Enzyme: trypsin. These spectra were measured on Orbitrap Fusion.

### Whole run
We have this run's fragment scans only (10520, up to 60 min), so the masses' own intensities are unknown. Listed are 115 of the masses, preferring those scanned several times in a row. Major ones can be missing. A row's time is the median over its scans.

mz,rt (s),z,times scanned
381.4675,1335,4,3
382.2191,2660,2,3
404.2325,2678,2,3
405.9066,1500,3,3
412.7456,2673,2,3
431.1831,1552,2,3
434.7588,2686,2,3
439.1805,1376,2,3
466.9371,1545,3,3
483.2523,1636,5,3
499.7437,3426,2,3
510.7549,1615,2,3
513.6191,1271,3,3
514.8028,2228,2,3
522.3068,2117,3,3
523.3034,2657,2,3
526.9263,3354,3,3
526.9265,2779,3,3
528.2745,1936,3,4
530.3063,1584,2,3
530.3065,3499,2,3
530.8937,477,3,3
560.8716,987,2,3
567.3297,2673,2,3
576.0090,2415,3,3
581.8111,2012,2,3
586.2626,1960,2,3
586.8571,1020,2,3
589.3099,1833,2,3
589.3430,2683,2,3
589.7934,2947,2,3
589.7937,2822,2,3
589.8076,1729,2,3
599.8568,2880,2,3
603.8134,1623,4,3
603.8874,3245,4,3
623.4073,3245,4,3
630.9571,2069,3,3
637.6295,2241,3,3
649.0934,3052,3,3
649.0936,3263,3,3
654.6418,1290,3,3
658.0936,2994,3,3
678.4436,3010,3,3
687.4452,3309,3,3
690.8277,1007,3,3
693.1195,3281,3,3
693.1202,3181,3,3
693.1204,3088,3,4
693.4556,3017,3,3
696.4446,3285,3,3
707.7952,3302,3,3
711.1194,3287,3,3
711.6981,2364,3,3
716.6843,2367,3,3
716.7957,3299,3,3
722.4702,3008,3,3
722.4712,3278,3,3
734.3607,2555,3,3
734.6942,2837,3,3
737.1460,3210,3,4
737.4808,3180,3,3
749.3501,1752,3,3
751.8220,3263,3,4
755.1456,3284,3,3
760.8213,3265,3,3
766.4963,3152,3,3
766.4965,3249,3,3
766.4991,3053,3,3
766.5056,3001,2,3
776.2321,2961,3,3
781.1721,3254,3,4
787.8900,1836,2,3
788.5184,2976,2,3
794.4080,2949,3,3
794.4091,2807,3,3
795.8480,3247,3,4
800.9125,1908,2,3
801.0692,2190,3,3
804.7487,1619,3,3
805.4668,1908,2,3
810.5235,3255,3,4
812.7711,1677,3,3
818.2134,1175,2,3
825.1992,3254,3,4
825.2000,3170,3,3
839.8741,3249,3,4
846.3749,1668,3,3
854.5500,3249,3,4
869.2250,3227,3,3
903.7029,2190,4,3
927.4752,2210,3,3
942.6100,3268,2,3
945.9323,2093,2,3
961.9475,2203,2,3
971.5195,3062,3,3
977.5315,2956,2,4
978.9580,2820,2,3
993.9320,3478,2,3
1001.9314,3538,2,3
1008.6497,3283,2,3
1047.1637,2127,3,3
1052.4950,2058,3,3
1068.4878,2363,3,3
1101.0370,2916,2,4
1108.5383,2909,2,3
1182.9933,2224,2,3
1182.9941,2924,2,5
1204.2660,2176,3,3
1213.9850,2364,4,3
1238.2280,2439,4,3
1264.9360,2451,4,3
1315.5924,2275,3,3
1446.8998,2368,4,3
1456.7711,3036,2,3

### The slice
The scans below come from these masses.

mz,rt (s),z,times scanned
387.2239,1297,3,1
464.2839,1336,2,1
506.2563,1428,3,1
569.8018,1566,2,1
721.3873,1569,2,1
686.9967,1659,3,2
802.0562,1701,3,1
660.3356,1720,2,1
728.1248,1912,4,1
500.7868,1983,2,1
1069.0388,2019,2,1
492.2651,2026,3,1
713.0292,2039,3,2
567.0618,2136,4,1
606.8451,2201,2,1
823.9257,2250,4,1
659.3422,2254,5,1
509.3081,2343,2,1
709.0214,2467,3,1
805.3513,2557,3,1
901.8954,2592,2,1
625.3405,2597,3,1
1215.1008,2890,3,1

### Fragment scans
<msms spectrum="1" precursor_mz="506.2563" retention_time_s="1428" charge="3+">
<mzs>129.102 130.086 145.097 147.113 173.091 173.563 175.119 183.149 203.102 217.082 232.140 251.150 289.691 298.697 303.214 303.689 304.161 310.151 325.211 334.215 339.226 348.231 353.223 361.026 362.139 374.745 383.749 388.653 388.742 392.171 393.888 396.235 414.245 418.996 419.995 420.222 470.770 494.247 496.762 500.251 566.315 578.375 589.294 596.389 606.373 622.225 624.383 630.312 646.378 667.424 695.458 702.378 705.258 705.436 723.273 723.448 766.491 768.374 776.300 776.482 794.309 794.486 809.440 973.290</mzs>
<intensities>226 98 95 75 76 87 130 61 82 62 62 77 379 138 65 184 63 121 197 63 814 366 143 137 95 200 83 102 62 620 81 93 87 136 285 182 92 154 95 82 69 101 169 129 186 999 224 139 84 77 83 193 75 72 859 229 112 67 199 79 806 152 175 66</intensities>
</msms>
What each peak is:
- int. AT-CO, 145.097
- int. AT, 173.091
- y1, 175.119
- int. TD, 217.082
- y2, 232.140
- b5-H2O(2+), 303.689
- b6-H2O(2+), 353.223
- y6(2+), 362.139
- y7-H2O(2+), 388.653
- b7-H2O(2+), 388.742
- y3, 392.171
- b3-H2O, 396.235
- b3, 414.245
- parent-H2O(3+), 500.251
- a5, 596.389
- b5-H2O, 606.373
- y5, 622.225
- b5, 624.383
- y11(2+), 630.312
- a6, 695.458
- y6-H2O, 705.258
- b6-H2O, 705.436
- y6, 723.273
- b6, 723.448
- a7, 766.491
- y7-H2O, 776.300
- b7-H2O, 776.482
- y7, 794.309
- b7, 794.486
Top candidate: EKRPLVATDDC[Carbamidomethyl]GR
ID confidence: very high, 99%

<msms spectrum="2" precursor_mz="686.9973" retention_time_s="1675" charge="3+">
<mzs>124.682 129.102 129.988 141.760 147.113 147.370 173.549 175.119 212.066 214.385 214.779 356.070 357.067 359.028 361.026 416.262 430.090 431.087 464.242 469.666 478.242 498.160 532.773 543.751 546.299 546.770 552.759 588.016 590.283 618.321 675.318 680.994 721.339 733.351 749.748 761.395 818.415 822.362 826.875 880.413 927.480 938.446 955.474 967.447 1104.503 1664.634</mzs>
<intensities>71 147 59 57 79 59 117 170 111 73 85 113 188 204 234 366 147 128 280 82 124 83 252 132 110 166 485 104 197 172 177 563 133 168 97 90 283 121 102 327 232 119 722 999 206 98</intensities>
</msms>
What each peak is:
- y1, 175.119
- y3, 416.262
- b8(2+), 464.242
- b9(2+), 532.773
- y5, 618.321
- parent-NH3(3+), 680.994
- y6, 733.351
- y7, 880.413
- b8, 927.480
Top candidate: KFLEQSGHHNFDSDQIR via the M+1 peak
ID confidence: low, 50%
Other contenders: KFLEQSGHHN[Deamidated]FDSDQIR, low, 40%

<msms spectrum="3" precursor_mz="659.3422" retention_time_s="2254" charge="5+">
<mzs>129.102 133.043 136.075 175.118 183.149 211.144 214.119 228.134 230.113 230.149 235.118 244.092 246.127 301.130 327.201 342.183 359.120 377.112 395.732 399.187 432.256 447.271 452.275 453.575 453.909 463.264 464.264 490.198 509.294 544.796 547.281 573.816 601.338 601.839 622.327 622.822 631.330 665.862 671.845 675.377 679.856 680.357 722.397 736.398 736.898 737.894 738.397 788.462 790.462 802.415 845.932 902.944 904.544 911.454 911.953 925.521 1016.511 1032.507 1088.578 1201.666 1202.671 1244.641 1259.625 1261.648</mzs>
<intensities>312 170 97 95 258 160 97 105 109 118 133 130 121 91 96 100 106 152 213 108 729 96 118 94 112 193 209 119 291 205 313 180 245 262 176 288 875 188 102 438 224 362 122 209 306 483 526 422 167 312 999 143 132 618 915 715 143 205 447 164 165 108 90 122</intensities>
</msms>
What each peak is:
- C(cam) immonium, 133.043
- Y immonium, 136.075
- y1, 175.118
- int. PL-CO, 183.149
- int. PL, 211.144
- int. VN, 214.119
- int. NL, 228.134
- b2, 230.149
- int. PH, 235.118
- int. NE, 244.092
- int. YH, 301.130
- b3, 327.201
- int. PLM, 342.183
- int. NED, 359.120
- int. SEC[Carbamidomethyl], 377.112
- b7(2+), 395.732
- y4, 432.256
- int. PHLV, 447.271
- b8(2+), 452.275
- b12(3+), 453.575
- b12(3+) isotope, 453.909
- y8(2+), 463.264
- b4, 464.264
- int. SEC[Carbamidomethyl]L, 490.198
- b9(2+), 509.294
- y9(2+), 544.796
- y5, 547.281
- b10(2+), 573.816
- y10(2+), 601.338
- y10(2+) isotope, 601.839
- b11-H2O(2+), 622.327
- b11-NH3(2+), 622.822
- b11(2+), 631.330
- y6, 675.377
- b12(2+), 679.856
- b12(2+) isotope, 680.357
- b13(2+), 736.398
- b13(2+) isotope, 736.898
- y12(2+), 737.894
- y12(2+) isotope, 738.397
- y7, 788.462
- b7, 790.462
- y13(2+), 802.415
- y14(2+), 845.932
- y15-NH3(2+), 902.944
- y15(2+), 911.454
- y15(2+) isotope, 911.953
- y8, 925.521
- y17(2+), 1016.511
- y9, 1088.578
- y10, 1201.666
- y10 isotope, 1202.671
- b11, 1261.648
Top candidate: KTPHLVNLNEDPLMSEC[Carbamidomethyl]LLYHIKDGVTR
ID confidence: very high, 99%

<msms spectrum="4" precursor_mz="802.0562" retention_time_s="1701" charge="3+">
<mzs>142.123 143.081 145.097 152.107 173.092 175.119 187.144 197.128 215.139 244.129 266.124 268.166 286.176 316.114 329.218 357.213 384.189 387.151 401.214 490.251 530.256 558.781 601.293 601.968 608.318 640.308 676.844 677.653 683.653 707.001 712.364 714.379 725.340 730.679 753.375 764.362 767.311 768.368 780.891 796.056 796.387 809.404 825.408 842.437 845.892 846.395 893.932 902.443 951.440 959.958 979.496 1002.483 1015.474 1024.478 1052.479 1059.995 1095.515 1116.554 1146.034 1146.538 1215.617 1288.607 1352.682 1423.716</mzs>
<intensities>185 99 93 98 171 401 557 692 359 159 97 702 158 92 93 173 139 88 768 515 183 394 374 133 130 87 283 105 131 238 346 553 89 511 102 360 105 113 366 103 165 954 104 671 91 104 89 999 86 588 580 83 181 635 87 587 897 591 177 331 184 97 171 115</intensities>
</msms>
What each peak is:
- int. AA, 143.081
- int. TA-CO, 145.097
- int. TA, 173.092
- y1, 175.119
- a2, 187.144
- b2-H2O, 197.128
- b2, 215.139
- int. TAA, 244.129
- int. HQ, 266.124
- b3-H2O, 268.166
- b3, 286.176
- int. AED, 316.114
- a4, 329.218
- b4, 357.213
- y3-NH3, 384.189
- int. AAED, 387.151
- y3, 401.214
- y8(2+), 490.251
- y4, 530.256
- y9(2+), 558.781
- y10(2+), 608.318
- y11(2+), 676.844
- y18(3+), 707.001
- y12(2+), 712.364
- y6, 714.379
- y19(3+), 730.679
- y20(3+), 764.362
- y13(2+), 780.891
- parent-H2O(3+), 796.056
- parent-NH3(3+), 796.387
- y14(2+), 809.404
- y7-NH3, 825.408
- y7, 842.437
- b15(2+), 845.892
- b15(2+) isotope, 846.395
- b16-NH3(2+), 893.932
- b16(2+), 902.443
- y16-NH3(2+), 951.440
- y16(2+), 959.958
- y8, 979.496
- b18(2+), 1002.483
- y17-H2O(2+), 1015.474
- y17(2+), 1024.478
- b10, 1052.479
- y18(2+), 1059.995
- y19(2+), 1095.515
- y9, 1116.554
- y20(2+), 1146.034
- y20(2+) isotope, 1146.538
- y10, 1215.617
- b12, 1288.607
- y11, 1352.682
- y12, 1423.716
Top candidate: LTAAEDWGHAHVHHQLAEPER
ID confidence: very high, 99%

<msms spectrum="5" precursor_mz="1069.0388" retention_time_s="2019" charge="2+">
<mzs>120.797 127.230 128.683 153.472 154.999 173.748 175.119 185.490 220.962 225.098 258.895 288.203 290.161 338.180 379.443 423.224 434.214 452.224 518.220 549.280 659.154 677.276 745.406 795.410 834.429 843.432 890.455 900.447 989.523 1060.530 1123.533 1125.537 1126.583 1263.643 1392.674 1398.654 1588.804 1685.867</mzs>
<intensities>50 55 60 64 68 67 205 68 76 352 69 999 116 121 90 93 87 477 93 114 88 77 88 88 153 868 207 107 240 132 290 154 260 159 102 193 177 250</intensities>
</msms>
What each peak is:
- y1, 175.119
- b2, 225.098
- y2, 288.203
- b3, 338.180
- int. PPVE, 423.224
- b4-H2O, 434.214
- b4, 452.224
- b5, 549.280
- b7, 745.406
- y14-H2O(2+), 834.429
- y14(2+), 843.432
- y7, 890.455
- y15(2+), 900.447
- y8, 989.523
- parent-NH3(2+), 1060.530
- y9, 1126.583
- y10, 1263.643
- y11, 1392.674
- y13, 1588.804
- y14, 1685.867
Top candidate: HSLNPPVEHHVGWIMDIR
ID confidence: very high, 99%

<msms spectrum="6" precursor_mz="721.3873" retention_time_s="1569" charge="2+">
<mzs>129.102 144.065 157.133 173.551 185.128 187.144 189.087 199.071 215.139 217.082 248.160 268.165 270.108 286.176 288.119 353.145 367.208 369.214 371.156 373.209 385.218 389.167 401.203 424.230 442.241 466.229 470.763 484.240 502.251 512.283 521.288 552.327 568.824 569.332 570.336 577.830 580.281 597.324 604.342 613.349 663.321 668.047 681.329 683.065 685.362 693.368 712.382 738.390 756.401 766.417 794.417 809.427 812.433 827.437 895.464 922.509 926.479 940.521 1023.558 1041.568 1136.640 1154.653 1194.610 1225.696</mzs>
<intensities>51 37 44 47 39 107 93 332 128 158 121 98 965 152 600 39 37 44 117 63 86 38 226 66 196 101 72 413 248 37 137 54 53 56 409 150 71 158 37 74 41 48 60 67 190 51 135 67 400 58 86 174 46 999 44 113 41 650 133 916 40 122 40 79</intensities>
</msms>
What each peak is:
- y1-H2O, 129.102
- int. AL-CO, 157.133
- int. AL, 185.128
- int. LT-CO, 187.144
- a2, 189.087
- b2-H2O, 199.071
- int. LT, 215.139
- b2, 217.082
- y2, 248.160
- int. TAL-H2O, 268.165
- b3-H2O, 270.108
- int. TAL, 286.176
- b3, 288.119
- y3-H2O, 367.208
- a4, 373.209
- y3, 385.218
- b4, 401.203
- y4-H2O, 424.230
- y4, 442.241
- y9(2+), 470.763
- b5-H2O, 484.240
- b5, 502.251
- y10-H2O(2+), 512.283
- y10(2+), 521.288
- y5-H2O, 552.327
- y11-H2O(2+), 568.824
- y5, 570.336
- y11(2+), 577.830
- b6-H2O, 597.324
- y12-H2O(2+), 604.342
- y12(2+), 613.349
- y6, 685.362
- parent-H2O(2+), 712.382
- y7-H2O, 738.390
- y7, 756.401
- y8-H2O, 809.427
- y8, 827.437
- y9-H2O, 922.509
- y9, 940.521
- y10-H2O, 1023.558
- y10, 1041.568
- y11-H2O, 1136.640
- y11, 1154.653
- b12, 1194.610
- y12, 1225.696
Top candidate: DTALTIAADKGHTK
ID confidence: very high, 99%

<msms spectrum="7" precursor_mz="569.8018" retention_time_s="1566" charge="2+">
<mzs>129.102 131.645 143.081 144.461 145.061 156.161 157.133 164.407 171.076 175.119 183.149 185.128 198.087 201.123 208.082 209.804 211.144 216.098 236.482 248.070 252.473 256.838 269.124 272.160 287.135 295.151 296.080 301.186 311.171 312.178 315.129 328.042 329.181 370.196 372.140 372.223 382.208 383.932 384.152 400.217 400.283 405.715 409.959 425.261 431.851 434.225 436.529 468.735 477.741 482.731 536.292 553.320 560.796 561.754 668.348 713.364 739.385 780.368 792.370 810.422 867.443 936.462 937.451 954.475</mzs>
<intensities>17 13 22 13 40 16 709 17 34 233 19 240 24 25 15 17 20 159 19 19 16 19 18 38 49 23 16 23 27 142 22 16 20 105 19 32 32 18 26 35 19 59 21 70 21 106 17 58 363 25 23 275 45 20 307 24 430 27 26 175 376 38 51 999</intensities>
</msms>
What each peak is:
- int. AA, 143.081
- int. SG, 145.061
- a2, 157.133
- y1, 175.119
- b2, 185.128
- int. SGA-H2O, 198.087
- int. LS, 201.123
- int. SGA, 216.098
- b3, 272.160
- int. SGAA, 287.135
- y2-NH3, 295.151
- a4, 301.186
- b4-H2O, 311.171
- y2, 312.178
- int. ADQ, 315.129
- b4, 329.181
- y6(2+), 370.196
- a5, 372.223
- b5-H2O, 382.208
- b5, 400.217
- y7(2+), 405.715
- y3, 425.261
- y8(2+), 434.225
- y9-H2O(2+), 468.735
- y9(2+), 477.741
- y4-NH3, 536.292
- y4, 553.320
- parent-H2O(2+), 560.796
- y5, 668.348
- y6, 739.385
- y7, 810.422
- y8, 867.443
- y9-H2O, 936.462
- y9-NH3, 937.451
- y9, 954.475
Top candidate: ALSGAADQLHR
ID confidence: very high, 99%

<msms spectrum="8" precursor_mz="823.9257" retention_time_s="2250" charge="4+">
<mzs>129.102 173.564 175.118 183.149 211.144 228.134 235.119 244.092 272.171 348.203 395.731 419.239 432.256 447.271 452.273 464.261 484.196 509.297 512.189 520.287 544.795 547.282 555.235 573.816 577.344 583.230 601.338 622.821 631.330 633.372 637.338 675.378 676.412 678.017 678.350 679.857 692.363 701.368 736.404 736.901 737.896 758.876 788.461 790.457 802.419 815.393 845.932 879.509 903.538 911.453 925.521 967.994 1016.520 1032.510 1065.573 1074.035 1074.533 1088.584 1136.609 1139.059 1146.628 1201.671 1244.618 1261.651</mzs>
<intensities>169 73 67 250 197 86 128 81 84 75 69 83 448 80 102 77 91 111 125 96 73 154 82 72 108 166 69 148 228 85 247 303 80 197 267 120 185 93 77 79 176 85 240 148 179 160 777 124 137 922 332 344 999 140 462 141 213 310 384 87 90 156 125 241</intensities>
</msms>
Same neutral mass as scan 3, in a different charge state and at about the same time. The peaks in common include scan 3's y9(2+), y10, y10(2+), y12(2+), y13(2+), y14(2+), y15(2+) and y17(2+).
What each peak is:
- y1, 175.118
- int. PL-CO, 183.149
- int. PL, 211.144
- int. NL, 228.134
- int. PH, 235.119
- int. NE, 244.092
- int. PHL, 348.203
- b7(2+), 395.731
- y4, 432.256
- int. PHLV, 447.271
- b8(2+), 452.273
- b4, 464.261
- b9(2+), 509.297
- y9(2+), 544.795
- y5, 547.282
- b10(2+), 573.816
- b5, 577.344
- y10(2+), 601.338
- b11-NH3(2+), 622.821
- b11(2+), 631.330
- y6, 675.378
- b6, 676.412
- y17(3+), 678.017
- y17(3+) isotope, 678.350
- b12(2+), 679.857
- b13(2+), 736.404
- b13(2+) isotope, 736.901
- y12(2+), 737.896
- y7, 788.461
- b7, 790.457
- y13(2+), 802.419
- y14(2+), 845.932
- b8, 903.538
- y15(2+), 911.453
- y8, 925.521
- y16(2+), 967.994
- y17(2+), 1016.520
- y18(2+), 1074.035
- y18(2+) isotope, 1074.533
- y9, 1088.584
- b10, 1146.628
- y10, 1201.671
- b11-NH3, 1244.618
- b11, 1261.651
Top candidate: KTPHLVNLNEDPLMSEC[Carbamidomethyl]LLYHIKDGVTR
ID confidence: very high, 99%

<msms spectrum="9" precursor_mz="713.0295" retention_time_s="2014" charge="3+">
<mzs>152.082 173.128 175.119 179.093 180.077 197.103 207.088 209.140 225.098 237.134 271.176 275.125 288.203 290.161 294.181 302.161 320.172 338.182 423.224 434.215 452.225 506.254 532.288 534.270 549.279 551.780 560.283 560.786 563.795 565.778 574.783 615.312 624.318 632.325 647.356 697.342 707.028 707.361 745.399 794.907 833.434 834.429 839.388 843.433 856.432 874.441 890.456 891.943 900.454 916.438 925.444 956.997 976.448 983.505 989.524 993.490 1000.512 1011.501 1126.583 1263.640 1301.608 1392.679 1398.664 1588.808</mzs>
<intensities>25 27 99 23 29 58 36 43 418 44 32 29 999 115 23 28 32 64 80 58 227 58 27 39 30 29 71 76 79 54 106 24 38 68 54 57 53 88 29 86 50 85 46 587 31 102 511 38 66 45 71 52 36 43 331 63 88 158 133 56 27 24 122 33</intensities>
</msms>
Same neutral mass as scan 5, in a different charge state and at about the same time. The peaks in common include that scan's y7, y8, y9, y10, y11, y13, y14(2+) and y15(2+).
What each peak is:
- y1, 175.119
- a2, 197.103
- b2-H2O, 207.088
- int. HV-CO, 209.140
- b2, 225.098
- int. HV, 237.134
- y2-NH3, 271.176
- int. HH, 275.125
- y2, 288.203
- int. PPV, 294.181
- b3-H2O, 320.172
- b3, 338.182
- int. PPVE, 423.224
- b4-H2O, 434.215
- b4, 452.225
- b9(2+), 506.254
- y4, 534.270
- b5, 549.279
- int. PPVEH, 560.283
- y9(2+), 563.795
- b10-H2O(2+), 565.778
- b10(2+), 574.783
- b11-H2O(2+), 615.312
- b11(2+), 624.318
- y10(2+), 632.325
- y5, 647.356
- int. PPVEHH, 697.342
- parent-H2O(3+), 707.028
- parent-NH3(3+), 707.361
- b7, 745.399
- y13(2+), 794.907
- y6, 833.434
- y14-H2O(2+), 834.429
- y14(2+), 843.433
- b8-H2O, 856.432
- b8, 874.441
- y7, 890.456
- y15-NH3(2+), 891.943
- y15(2+), 900.454
- b16-H2O(2+), 916.438
- b16(2+), 925.444
- y16(2+), 956.997
- a9, 983.505
- y8, 989.524
- b9-H2O, 993.490
- y17(2+), 1000.512
- b9, 1011.501
- y9, 1126.583
- y10, 1263.640
- y11, 1392.679
- y13, 1588.808
Top candidate: HSLNPPVEHHVGWIMDIR
ID confidence: very high, 99%

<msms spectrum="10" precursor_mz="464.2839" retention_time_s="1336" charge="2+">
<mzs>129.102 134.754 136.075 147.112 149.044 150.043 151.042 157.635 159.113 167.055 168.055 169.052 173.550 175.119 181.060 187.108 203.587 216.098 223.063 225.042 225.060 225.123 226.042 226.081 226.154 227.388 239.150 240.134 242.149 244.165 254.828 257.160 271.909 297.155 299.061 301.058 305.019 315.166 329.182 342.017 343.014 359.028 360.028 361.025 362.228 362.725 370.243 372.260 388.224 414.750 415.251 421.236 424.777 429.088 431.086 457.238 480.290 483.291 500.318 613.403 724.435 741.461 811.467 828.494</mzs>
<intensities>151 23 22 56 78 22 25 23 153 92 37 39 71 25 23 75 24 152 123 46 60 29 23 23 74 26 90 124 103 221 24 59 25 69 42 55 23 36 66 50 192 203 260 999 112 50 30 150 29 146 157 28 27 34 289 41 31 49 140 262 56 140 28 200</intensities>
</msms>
What each peak is:
- y1-H2O, 129.102
- y1, 147.112
- a2, 159.113
- b2, 187.108
- y2-H2O, 226.154
- y4-NH3(2+), 242.149
- y2, 244.165
- b3-H2O, 297.155
- b3, 315.166
- int. SQL, 329.182
- y6-NH3(2+), 362.725
- int. LQK, 370.243
- y3, 372.260
- y7(2+), 414.750
- int. SQLQ, 457.238
- y4-NH3, 483.291
- y4, 500.318
- y5, 613.403
- y6-NH3, 724.435
- y6, 741.461
- y7-NH3, 811.467
- y7, 828.494
Top candidate: VSQLQKPK
ID confidence: very high, 99%

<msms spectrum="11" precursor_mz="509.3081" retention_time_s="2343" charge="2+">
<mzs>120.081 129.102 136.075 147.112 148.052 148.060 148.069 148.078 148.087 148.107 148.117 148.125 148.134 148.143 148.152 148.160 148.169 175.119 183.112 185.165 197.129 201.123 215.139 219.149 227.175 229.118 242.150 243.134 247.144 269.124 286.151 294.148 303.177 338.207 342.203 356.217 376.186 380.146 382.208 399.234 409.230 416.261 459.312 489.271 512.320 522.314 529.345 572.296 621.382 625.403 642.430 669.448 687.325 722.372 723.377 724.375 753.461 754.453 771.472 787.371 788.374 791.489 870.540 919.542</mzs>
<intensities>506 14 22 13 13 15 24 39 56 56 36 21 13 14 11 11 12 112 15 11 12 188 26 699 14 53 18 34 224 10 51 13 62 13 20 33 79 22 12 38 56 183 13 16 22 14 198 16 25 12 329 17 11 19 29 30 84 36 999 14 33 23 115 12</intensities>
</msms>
What each peak is:
- F immonium, 120.081
- y1, 175.119
- int. VE-CO, 201.123
- int. EL-CO, 215.139
- a2, 219.149
- int. LL, 227.175
- int. VE, 229.118
- int. LQ, 242.150
- int. EL, 243.134
- b2, 247.144
- y2-NH3, 286.151
- y2, 303.177
- int. ELL-H2O, 338.207
- int. VEL, 342.203
- int. ELL, 356.217
- b3, 376.186
- y3-NH3, 399.234
- y3, 416.261
- b4, 489.271
- y4-NH3, 512.320
- y4, 529.345
- y5-NH3, 625.403
- y5, 642.430
- y6-H2O, 753.461
- y6, 771.472
- y7, 870.540
Top candidate: FVELLLQR
ID confidence: very high, 99%

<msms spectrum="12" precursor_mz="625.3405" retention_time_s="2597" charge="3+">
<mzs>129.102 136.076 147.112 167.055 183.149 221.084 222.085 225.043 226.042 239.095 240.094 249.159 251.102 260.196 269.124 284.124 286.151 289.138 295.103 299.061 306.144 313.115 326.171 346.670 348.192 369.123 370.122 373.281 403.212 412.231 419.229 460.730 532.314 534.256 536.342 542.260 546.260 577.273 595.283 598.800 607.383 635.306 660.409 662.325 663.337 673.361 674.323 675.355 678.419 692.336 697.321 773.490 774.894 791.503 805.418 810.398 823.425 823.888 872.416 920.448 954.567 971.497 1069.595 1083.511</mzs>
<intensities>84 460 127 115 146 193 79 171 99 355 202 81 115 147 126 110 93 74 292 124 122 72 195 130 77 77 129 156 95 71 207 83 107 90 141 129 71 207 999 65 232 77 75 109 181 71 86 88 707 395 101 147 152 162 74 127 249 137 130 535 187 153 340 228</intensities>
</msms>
What each peak is:
- y1-H2O, 129.102
- Y immonium, 136.076
- y1, 147.112
- y2, 260.196
- b2-NH3, 269.124
- b2, 286.151
- b5-H2O(2+), 289.138
- int. AAY, 306.144
- int. DPI, 326.171
- b6(2+), 346.670
- int. YLA, 348.192
- y3, 373.281
- b7(2+), 403.212
- int. YLAA, 419.229
- b8(2+), 460.730
- y4, 536.342
- b9(2+), 542.260
- b5-H2O, 577.273
- b5, 595.283
- b10(2+), 598.800
- y5, 607.383
- int. PPDPID, 635.306
- b6-H2O, 674.323
- y6, 678.419
- b6, 692.336
- y7, 791.503
- b7, 805.418
- b8, 920.448
- y8, 954.567
- y9, 1069.595
- b9, 1083.511
Top candidate: ERPPDPIDYLAAYLLK
ID confidence: very high, 99%

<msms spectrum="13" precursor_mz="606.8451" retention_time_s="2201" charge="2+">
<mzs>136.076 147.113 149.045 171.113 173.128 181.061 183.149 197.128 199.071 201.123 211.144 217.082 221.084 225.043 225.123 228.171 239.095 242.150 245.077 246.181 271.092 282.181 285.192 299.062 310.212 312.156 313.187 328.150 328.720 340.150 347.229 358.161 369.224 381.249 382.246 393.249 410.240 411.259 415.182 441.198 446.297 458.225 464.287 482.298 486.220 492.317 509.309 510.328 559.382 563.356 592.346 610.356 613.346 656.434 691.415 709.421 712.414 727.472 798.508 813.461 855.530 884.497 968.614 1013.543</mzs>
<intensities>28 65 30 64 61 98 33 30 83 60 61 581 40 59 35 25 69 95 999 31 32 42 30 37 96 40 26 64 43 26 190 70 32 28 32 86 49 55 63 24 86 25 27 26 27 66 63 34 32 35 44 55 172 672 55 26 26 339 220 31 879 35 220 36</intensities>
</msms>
What each peak is: no ion series assigned
Top candidate: unassigned

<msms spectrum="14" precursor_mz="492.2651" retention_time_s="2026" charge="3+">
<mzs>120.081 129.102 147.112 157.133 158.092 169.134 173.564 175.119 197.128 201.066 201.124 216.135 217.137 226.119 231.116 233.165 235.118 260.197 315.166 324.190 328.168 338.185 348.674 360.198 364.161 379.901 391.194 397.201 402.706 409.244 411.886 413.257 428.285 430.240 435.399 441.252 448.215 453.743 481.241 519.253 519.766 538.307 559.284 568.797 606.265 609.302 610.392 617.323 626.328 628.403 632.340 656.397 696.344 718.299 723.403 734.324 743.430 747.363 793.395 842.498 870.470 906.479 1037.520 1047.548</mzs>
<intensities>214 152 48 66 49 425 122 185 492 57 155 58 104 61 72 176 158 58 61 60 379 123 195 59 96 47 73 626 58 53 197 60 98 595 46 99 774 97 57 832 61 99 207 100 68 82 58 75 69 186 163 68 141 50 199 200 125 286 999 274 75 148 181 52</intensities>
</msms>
What each peak is:
- y1-NH3, 158.092
- y1, 175.119
- int. PVM, 328.168
- y6(2+), 348.674
- int. PHE, 364.161
- y7(2+), 397.201
- y11(3+), 411.886
- y4, 430.240
- int. LPVM, 441.252
- y8(2+), 453.743
- int. PVMLP, 538.307
- y5, 559.284
- y10(2+), 568.797
- y11(2+), 617.323
- y6, 696.344
- y7, 793.395
- y8, 906.479
- y9, 1037.520
Top candidate: AGLPVMLPHEPSAR
ID confidence: very high, 99%

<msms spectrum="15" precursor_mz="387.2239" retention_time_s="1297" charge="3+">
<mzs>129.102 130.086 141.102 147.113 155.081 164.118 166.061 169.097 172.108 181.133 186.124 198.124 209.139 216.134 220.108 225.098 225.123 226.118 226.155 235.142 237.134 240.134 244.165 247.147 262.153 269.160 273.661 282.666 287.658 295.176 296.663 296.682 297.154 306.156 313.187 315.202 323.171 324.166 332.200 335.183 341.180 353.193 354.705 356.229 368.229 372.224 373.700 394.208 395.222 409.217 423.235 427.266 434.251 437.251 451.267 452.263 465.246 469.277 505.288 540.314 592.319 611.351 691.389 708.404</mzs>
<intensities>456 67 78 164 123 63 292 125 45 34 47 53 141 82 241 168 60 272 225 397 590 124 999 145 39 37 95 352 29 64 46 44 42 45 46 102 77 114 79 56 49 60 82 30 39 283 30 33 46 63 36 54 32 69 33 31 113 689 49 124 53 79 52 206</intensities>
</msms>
What each peak is:
- y1-H2O, 129.102
- y1-NH3, 130.086
- int. PA-CO, 141.102
- y1, 147.113
- int. PG, 155.081
- int. PA, 169.097
- int. SK-H2O, 198.124
- a2, 209.139
- int. SK, 216.134
- int. HS, 225.098
- int. APG, 226.118
- y2-H2O, 226.155
- y5(2+), 235.142
- b2, 237.134
- int. PAA, 240.134
- y2, 244.165
- int. SKP-H2O, 295.176
- int. AAPG, 297.154
- b3-H2O, 306.156
- int. SKP, 313.187
- y3, 315.202
- int. PGAP, 323.171
- b3, 324.166
- int. HSK-H2O, 335.183
- int. HSK, 353.193
- y8(2+), 354.705
- int. KPAA, 368.229
- y4, 372.224
- int. PAAPG, 394.208
- b9(2+), 423.235
- b4-H2O, 434.251
- b4, 452.263
- int. PAAPGA, 465.246
- y5, 469.277
- y6, 540.314
- y7, 611.351
- b7, 691.389
- y8, 708.404
Top candidate: VHSKPAAPGAPK
ID confidence: very high, 99%

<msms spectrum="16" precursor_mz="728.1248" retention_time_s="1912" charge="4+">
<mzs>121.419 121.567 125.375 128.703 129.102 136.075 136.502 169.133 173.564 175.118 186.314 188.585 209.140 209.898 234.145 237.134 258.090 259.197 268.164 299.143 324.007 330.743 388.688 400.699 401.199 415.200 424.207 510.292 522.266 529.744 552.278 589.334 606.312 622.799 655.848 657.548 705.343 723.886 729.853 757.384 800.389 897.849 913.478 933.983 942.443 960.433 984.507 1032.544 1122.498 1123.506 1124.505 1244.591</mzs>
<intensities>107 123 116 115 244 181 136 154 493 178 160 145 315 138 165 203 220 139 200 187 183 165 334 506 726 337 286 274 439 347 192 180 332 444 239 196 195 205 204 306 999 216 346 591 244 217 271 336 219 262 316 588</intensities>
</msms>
What each peak is:
- y1-H2O, 129.102
- Y immonium, 136.075
- a2, 209.140
- y2, 234.145
- b2, 237.134
- int. APV, 268.164
- b7(2+), 388.688
- b8-H2O(2+), 415.200
- b8(2+), 424.207
- int. PAVLE, 510.292
- b10(2+), 522.266
- b5, 552.278
- b12(2+), 606.312
- y11(2+), 622.799
- b13(2+), 655.848
- y17(2+), 933.983
- y11, 1244.591
Top candidate: HVIDSHSAPVPAVLEIPSKDHPYDASK
ID confidence: high, 90%

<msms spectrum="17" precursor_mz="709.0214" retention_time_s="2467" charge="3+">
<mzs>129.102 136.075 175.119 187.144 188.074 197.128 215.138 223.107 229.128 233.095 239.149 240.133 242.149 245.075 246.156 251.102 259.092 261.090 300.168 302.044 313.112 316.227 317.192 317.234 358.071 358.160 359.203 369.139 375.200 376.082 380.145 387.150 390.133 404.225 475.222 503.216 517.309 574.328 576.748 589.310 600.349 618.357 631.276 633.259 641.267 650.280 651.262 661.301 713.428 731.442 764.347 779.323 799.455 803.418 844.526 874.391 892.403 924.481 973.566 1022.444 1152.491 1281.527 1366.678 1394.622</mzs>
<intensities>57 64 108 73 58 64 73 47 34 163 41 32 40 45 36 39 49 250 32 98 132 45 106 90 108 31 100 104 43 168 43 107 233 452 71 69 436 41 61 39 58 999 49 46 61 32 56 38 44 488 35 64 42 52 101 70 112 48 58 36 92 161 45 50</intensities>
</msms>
What each peak is:
- Y immonium, 136.075
- y1, 175.119
- int. LT-CO, 187.144
- int. LT-H2O, 197.128
- int. LT, 215.138
- y2-NH3, 229.128
- a2, 233.095
- int. IQ, 242.149
- int. DE, 245.075
- y2, 246.156
- int. EE, 259.092
- b2, 261.090
- y3-NH3, 300.168
- y3, 317.192
- int. DEL, 358.160
- b3, 390.133
- y4, 404.225
- a4, 475.222
- b4, 503.216
- y5, 517.309
- b9(2+), 576.748
- y6-H2O, 600.349
- y6, 618.357
- b5, 631.276
- b10(2+), 641.267
- y7-H2O, 713.428
- y7, 731.442
- y8, 844.526
- b7, 874.391
- y16-NH3(2+), 924.481
- y9, 973.566
- b9, 1152.491
- b10, 1281.527
- y12, 1366.678
- b11, 1394.622
Top candidate: MEEIQKDYDELLTLSAAR
ID confidence: very high, 99%

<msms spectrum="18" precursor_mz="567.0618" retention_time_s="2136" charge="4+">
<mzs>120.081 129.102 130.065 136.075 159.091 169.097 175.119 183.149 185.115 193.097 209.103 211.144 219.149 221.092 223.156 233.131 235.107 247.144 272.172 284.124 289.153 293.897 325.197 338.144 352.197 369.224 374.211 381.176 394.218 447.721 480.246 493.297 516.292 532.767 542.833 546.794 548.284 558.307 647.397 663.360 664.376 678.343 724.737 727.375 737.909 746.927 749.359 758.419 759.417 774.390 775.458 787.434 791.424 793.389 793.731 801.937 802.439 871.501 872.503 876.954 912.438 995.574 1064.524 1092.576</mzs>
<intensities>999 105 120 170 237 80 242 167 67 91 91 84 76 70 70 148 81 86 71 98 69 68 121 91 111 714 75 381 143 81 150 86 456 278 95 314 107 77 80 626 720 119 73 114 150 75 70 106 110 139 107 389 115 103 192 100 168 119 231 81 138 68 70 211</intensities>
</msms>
What each peak is:
- F immonium, 120.081
- b2, 169.097
- y1, 175.119
- int. PI-CO, 183.149
- y3(2+), 185.115
- int. PI, 211.144
- y2, 272.172
- b3, 325.197
- y3-NH3, 352.197
- y3, 369.224
- b9(2+), 493.297
- y4, 516.292
- b10(2+), 542.833
- b6, 647.397
- y5, 663.360
- b12(2+), 664.376
- b13(2+), 737.909
- y6-NH3, 774.390
- b7, 775.458
- y6, 791.424
- b14(2+), 801.937
- b14(2+) isotope, 802.439
- b8, 872.503
Top candidate: APRPPKQPIVQDFQFFPPR
ID confidence: very high, 99%

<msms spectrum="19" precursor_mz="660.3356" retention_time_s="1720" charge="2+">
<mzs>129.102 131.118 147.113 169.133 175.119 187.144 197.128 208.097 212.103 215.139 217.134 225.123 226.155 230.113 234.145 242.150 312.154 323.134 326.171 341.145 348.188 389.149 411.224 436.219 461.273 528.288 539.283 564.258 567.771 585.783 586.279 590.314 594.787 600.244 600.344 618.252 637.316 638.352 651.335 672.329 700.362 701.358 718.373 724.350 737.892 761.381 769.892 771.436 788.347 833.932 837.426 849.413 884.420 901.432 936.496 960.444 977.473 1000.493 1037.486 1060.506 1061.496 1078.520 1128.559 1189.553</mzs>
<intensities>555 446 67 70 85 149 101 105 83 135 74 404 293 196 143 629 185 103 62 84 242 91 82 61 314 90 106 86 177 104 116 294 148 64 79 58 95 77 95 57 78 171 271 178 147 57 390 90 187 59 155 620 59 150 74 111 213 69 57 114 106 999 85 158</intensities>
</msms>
What each peak is:
- y1-H2O, 129.102
- y1, 147.113
- int. QT-H2O, 212.103
- b2-NH3, 225.123
- int. QT, 230.113
- y2, 234.145
- b2, 242.150
- b3-NH3, 326.171
- y3, 348.188
- int. MQE, 389.149
- y4, 461.273
- y5, 590.314
- y10-H2O(2+), 594.787
- parent-H2O(2+), 651.335
- y6-H2O, 700.362
- y6, 718.373
- y7, 849.413
- y8-NH3, 960.444
- y8, 977.473
- y9-H2O, 1060.506
- y9-NH3, 1061.496
- y9, 1078.520
- y10-NH3, 1189.553
Top candidate: IQTQMQELNSK
ID confidence: very high, 99%

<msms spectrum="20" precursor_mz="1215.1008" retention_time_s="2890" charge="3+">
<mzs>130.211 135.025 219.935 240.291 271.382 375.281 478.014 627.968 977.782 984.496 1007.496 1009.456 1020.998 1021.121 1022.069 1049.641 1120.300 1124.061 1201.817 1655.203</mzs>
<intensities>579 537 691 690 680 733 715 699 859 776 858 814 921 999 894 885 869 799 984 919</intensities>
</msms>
What each peak is: no ion series assigned
Top candidate: unidentified

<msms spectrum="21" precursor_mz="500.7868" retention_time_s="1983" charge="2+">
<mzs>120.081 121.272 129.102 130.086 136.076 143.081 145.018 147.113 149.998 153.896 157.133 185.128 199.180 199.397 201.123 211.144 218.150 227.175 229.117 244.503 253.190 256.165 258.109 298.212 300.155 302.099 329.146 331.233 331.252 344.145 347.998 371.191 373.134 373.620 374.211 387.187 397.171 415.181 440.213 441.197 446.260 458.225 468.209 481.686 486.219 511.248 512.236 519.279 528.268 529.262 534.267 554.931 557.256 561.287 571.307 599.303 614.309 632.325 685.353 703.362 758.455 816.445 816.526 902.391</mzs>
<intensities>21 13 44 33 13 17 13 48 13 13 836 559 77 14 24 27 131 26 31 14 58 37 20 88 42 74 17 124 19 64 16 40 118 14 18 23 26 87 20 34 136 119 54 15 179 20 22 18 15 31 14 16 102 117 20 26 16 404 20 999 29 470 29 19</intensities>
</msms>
What each peak is:
- y1-H2O, 129.102
- y1-NH3, 130.086
- int. AA, 143.081
- y1, 147.113
- a2, 157.133
- b2, 185.128
- int. LI-CO, 199.180
- y2-NH3, 201.123
- y2, 218.150
- int. LI, 227.175
- int. DL, 229.117
- int. IAA, 256.165
- int. AAD, 258.109
- b3, 298.212
- int. DLA, 300.155
- int. ADD, 302.099
- y3, 331.233
- int. DDL, 344.145
- int. IAAD, 371.191
- int. AADD, 373.134
- int. ADDL, 415.181
- y4, 446.260
- y5, 561.287
- y6-H2O, 614.309
- y6, 632.325
- y7-H2O, 685.353
- y7, 703.362
- y8, 816.445
Top candidate: ALIAADDLAK
ID confidence: very high, 99%

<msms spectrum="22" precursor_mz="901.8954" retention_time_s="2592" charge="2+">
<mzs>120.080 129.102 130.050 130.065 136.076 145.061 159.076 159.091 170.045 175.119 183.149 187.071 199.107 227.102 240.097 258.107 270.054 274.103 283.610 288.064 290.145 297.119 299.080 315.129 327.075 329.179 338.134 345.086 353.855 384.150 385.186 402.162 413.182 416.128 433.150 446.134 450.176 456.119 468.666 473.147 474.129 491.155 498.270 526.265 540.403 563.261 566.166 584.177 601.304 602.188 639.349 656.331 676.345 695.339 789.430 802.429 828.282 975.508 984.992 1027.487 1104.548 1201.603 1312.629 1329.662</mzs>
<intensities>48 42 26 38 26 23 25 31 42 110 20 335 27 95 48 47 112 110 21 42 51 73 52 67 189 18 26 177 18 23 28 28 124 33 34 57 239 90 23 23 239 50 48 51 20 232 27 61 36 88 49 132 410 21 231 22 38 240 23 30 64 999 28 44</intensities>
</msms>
What each peak is:
- int. GS, 145.061
- int. GE-CO, 159.076
- W immonium, 159.091
- y1, 175.119
- int. GE, 187.071
- int. PE-CO, 199.107
- int. PE, 227.102
- int. EQ-H2O, 240.097
- int. EQ, 258.107
- b3-H2O, 270.054
- int. SGE, 274.103
- b3, 288.064
- y2, 290.145
- int. GEQ-H2O, 297.119
- int. GEQ, 315.129
- b4-H2O, 327.075
- b4, 345.086
- int. SGEQ, 402.162
- int. PEW, 413.182
- y3-NH3, 433.150
- a5, 446.134
- y3, 450.176
- b5-H2O, 456.119
- b5, 474.129
- int. PEWI, 526.265
- y4, 563.261
- b6-H2O, 584.177
- y9(2+), 601.304
- b6, 602.188
- int. PEWIL, 639.349
- y10-H2O(2+), 656.331
- y5, 676.345
- y6, 789.430
- b8, 828.282
- y7, 975.508
- y8, 1104.548
- y9, 1201.603
- y10-NH3, 1312.629
- y10, 1329.662
Top candidate: C[Pyro-carbamidomethyl]GSGEQPEWILLC[Carbamidomethyl]DR
ID confidence: moderate, 70%

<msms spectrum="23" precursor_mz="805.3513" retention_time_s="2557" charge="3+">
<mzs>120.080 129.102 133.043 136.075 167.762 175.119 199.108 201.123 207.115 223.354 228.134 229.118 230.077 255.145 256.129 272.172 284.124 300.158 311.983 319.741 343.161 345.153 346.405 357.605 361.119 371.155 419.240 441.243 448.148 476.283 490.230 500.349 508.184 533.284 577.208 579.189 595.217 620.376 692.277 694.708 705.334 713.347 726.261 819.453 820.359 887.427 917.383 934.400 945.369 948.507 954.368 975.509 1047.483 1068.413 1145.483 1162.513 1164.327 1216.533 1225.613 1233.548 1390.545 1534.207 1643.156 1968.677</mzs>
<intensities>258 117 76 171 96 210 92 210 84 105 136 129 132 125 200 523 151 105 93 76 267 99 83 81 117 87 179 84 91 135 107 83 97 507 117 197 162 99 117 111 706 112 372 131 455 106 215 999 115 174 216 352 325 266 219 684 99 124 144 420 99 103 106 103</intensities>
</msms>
What each peak is:
- F immonium, 120.080
- C(cam) immonium, 133.043
- y1, 175.119
- int. ID-CO, 201.123
- int. NL, 228.134
- int. ID, 229.118
- int. DN, 230.077
- y2-NH3, 255.145
- y2, 272.172
- int. LAD, 300.158
- int. IDN, 343.161
- int. C[Carbamidomethyl]AE, 361.119
- y3, 419.240
- int. SC[Carbamidomethyl]AE, 448.148
- int. FIDN, 490.230
- int. C[Carbamidomethyl]AEF, 508.184
- y4, 533.284
- b5, 579.189
- y6, 705.334
- b6, 726.261
- y7, 820.359
- y8-NH3, 917.383
- y8, 934.400
- b8, 954.368
- y9, 1047.483
- b9, 1068.413
- y10-NH3, 1145.483
- y10, 1162.513
- y11-NH3, 1216.533
- y11, 1233.548
Top candidate: MSC[Carbamidomethyl]AEFIDNLADLNDGDNFPR
ID confidence: very high, 99%

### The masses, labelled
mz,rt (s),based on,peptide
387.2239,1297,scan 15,VHSKPAAPGAPK
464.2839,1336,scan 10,VSQLQKPK
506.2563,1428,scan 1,EKRPLVATDDC[Carbamidomethyl]GR
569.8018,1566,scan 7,ALSGAADQLHR
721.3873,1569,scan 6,DTALTIAADKGHTK
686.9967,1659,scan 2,KFLEQSGHHNFDSDQIR via the M+1 peak (uncertain)
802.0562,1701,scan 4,LTAAEDWGHAHVHHQLAEPER
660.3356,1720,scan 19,IQTQMQELNSK
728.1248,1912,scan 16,HVIDSHSAPVPAVLEIPSKDHPYDASK
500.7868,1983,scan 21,ALIAADDLAK
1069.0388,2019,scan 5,HSLNPPVEHHVGWIMDIR
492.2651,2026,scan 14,AGLPVMLPHEPSAR
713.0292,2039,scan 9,HSLNPPVEHHVGWIMDIR
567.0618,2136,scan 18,APRPPKQPIVQDFQFFPPR
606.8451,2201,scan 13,unassigned
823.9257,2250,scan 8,KTPHLVNLNEDPLMSEC[Carbamidomethyl]LLYHIKDGVTR
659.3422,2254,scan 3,KTPHLVNLNEDPLMSEC[Carbamidomethyl]LLYHIKDGVTR
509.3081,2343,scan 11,FVELLLQR
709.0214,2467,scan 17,MEEIQKDYDELLTLSAAR
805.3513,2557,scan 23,MSC[Carbamidomethyl]AEFIDNLADLNDGDNFPR
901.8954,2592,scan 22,C[Pyro-carbamidomethyl]GSGEQPEWILLC[Carbamidomethyl]DR (uncertain)
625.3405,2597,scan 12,ERPPDPIDYLAAYLLK
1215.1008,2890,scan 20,unassigned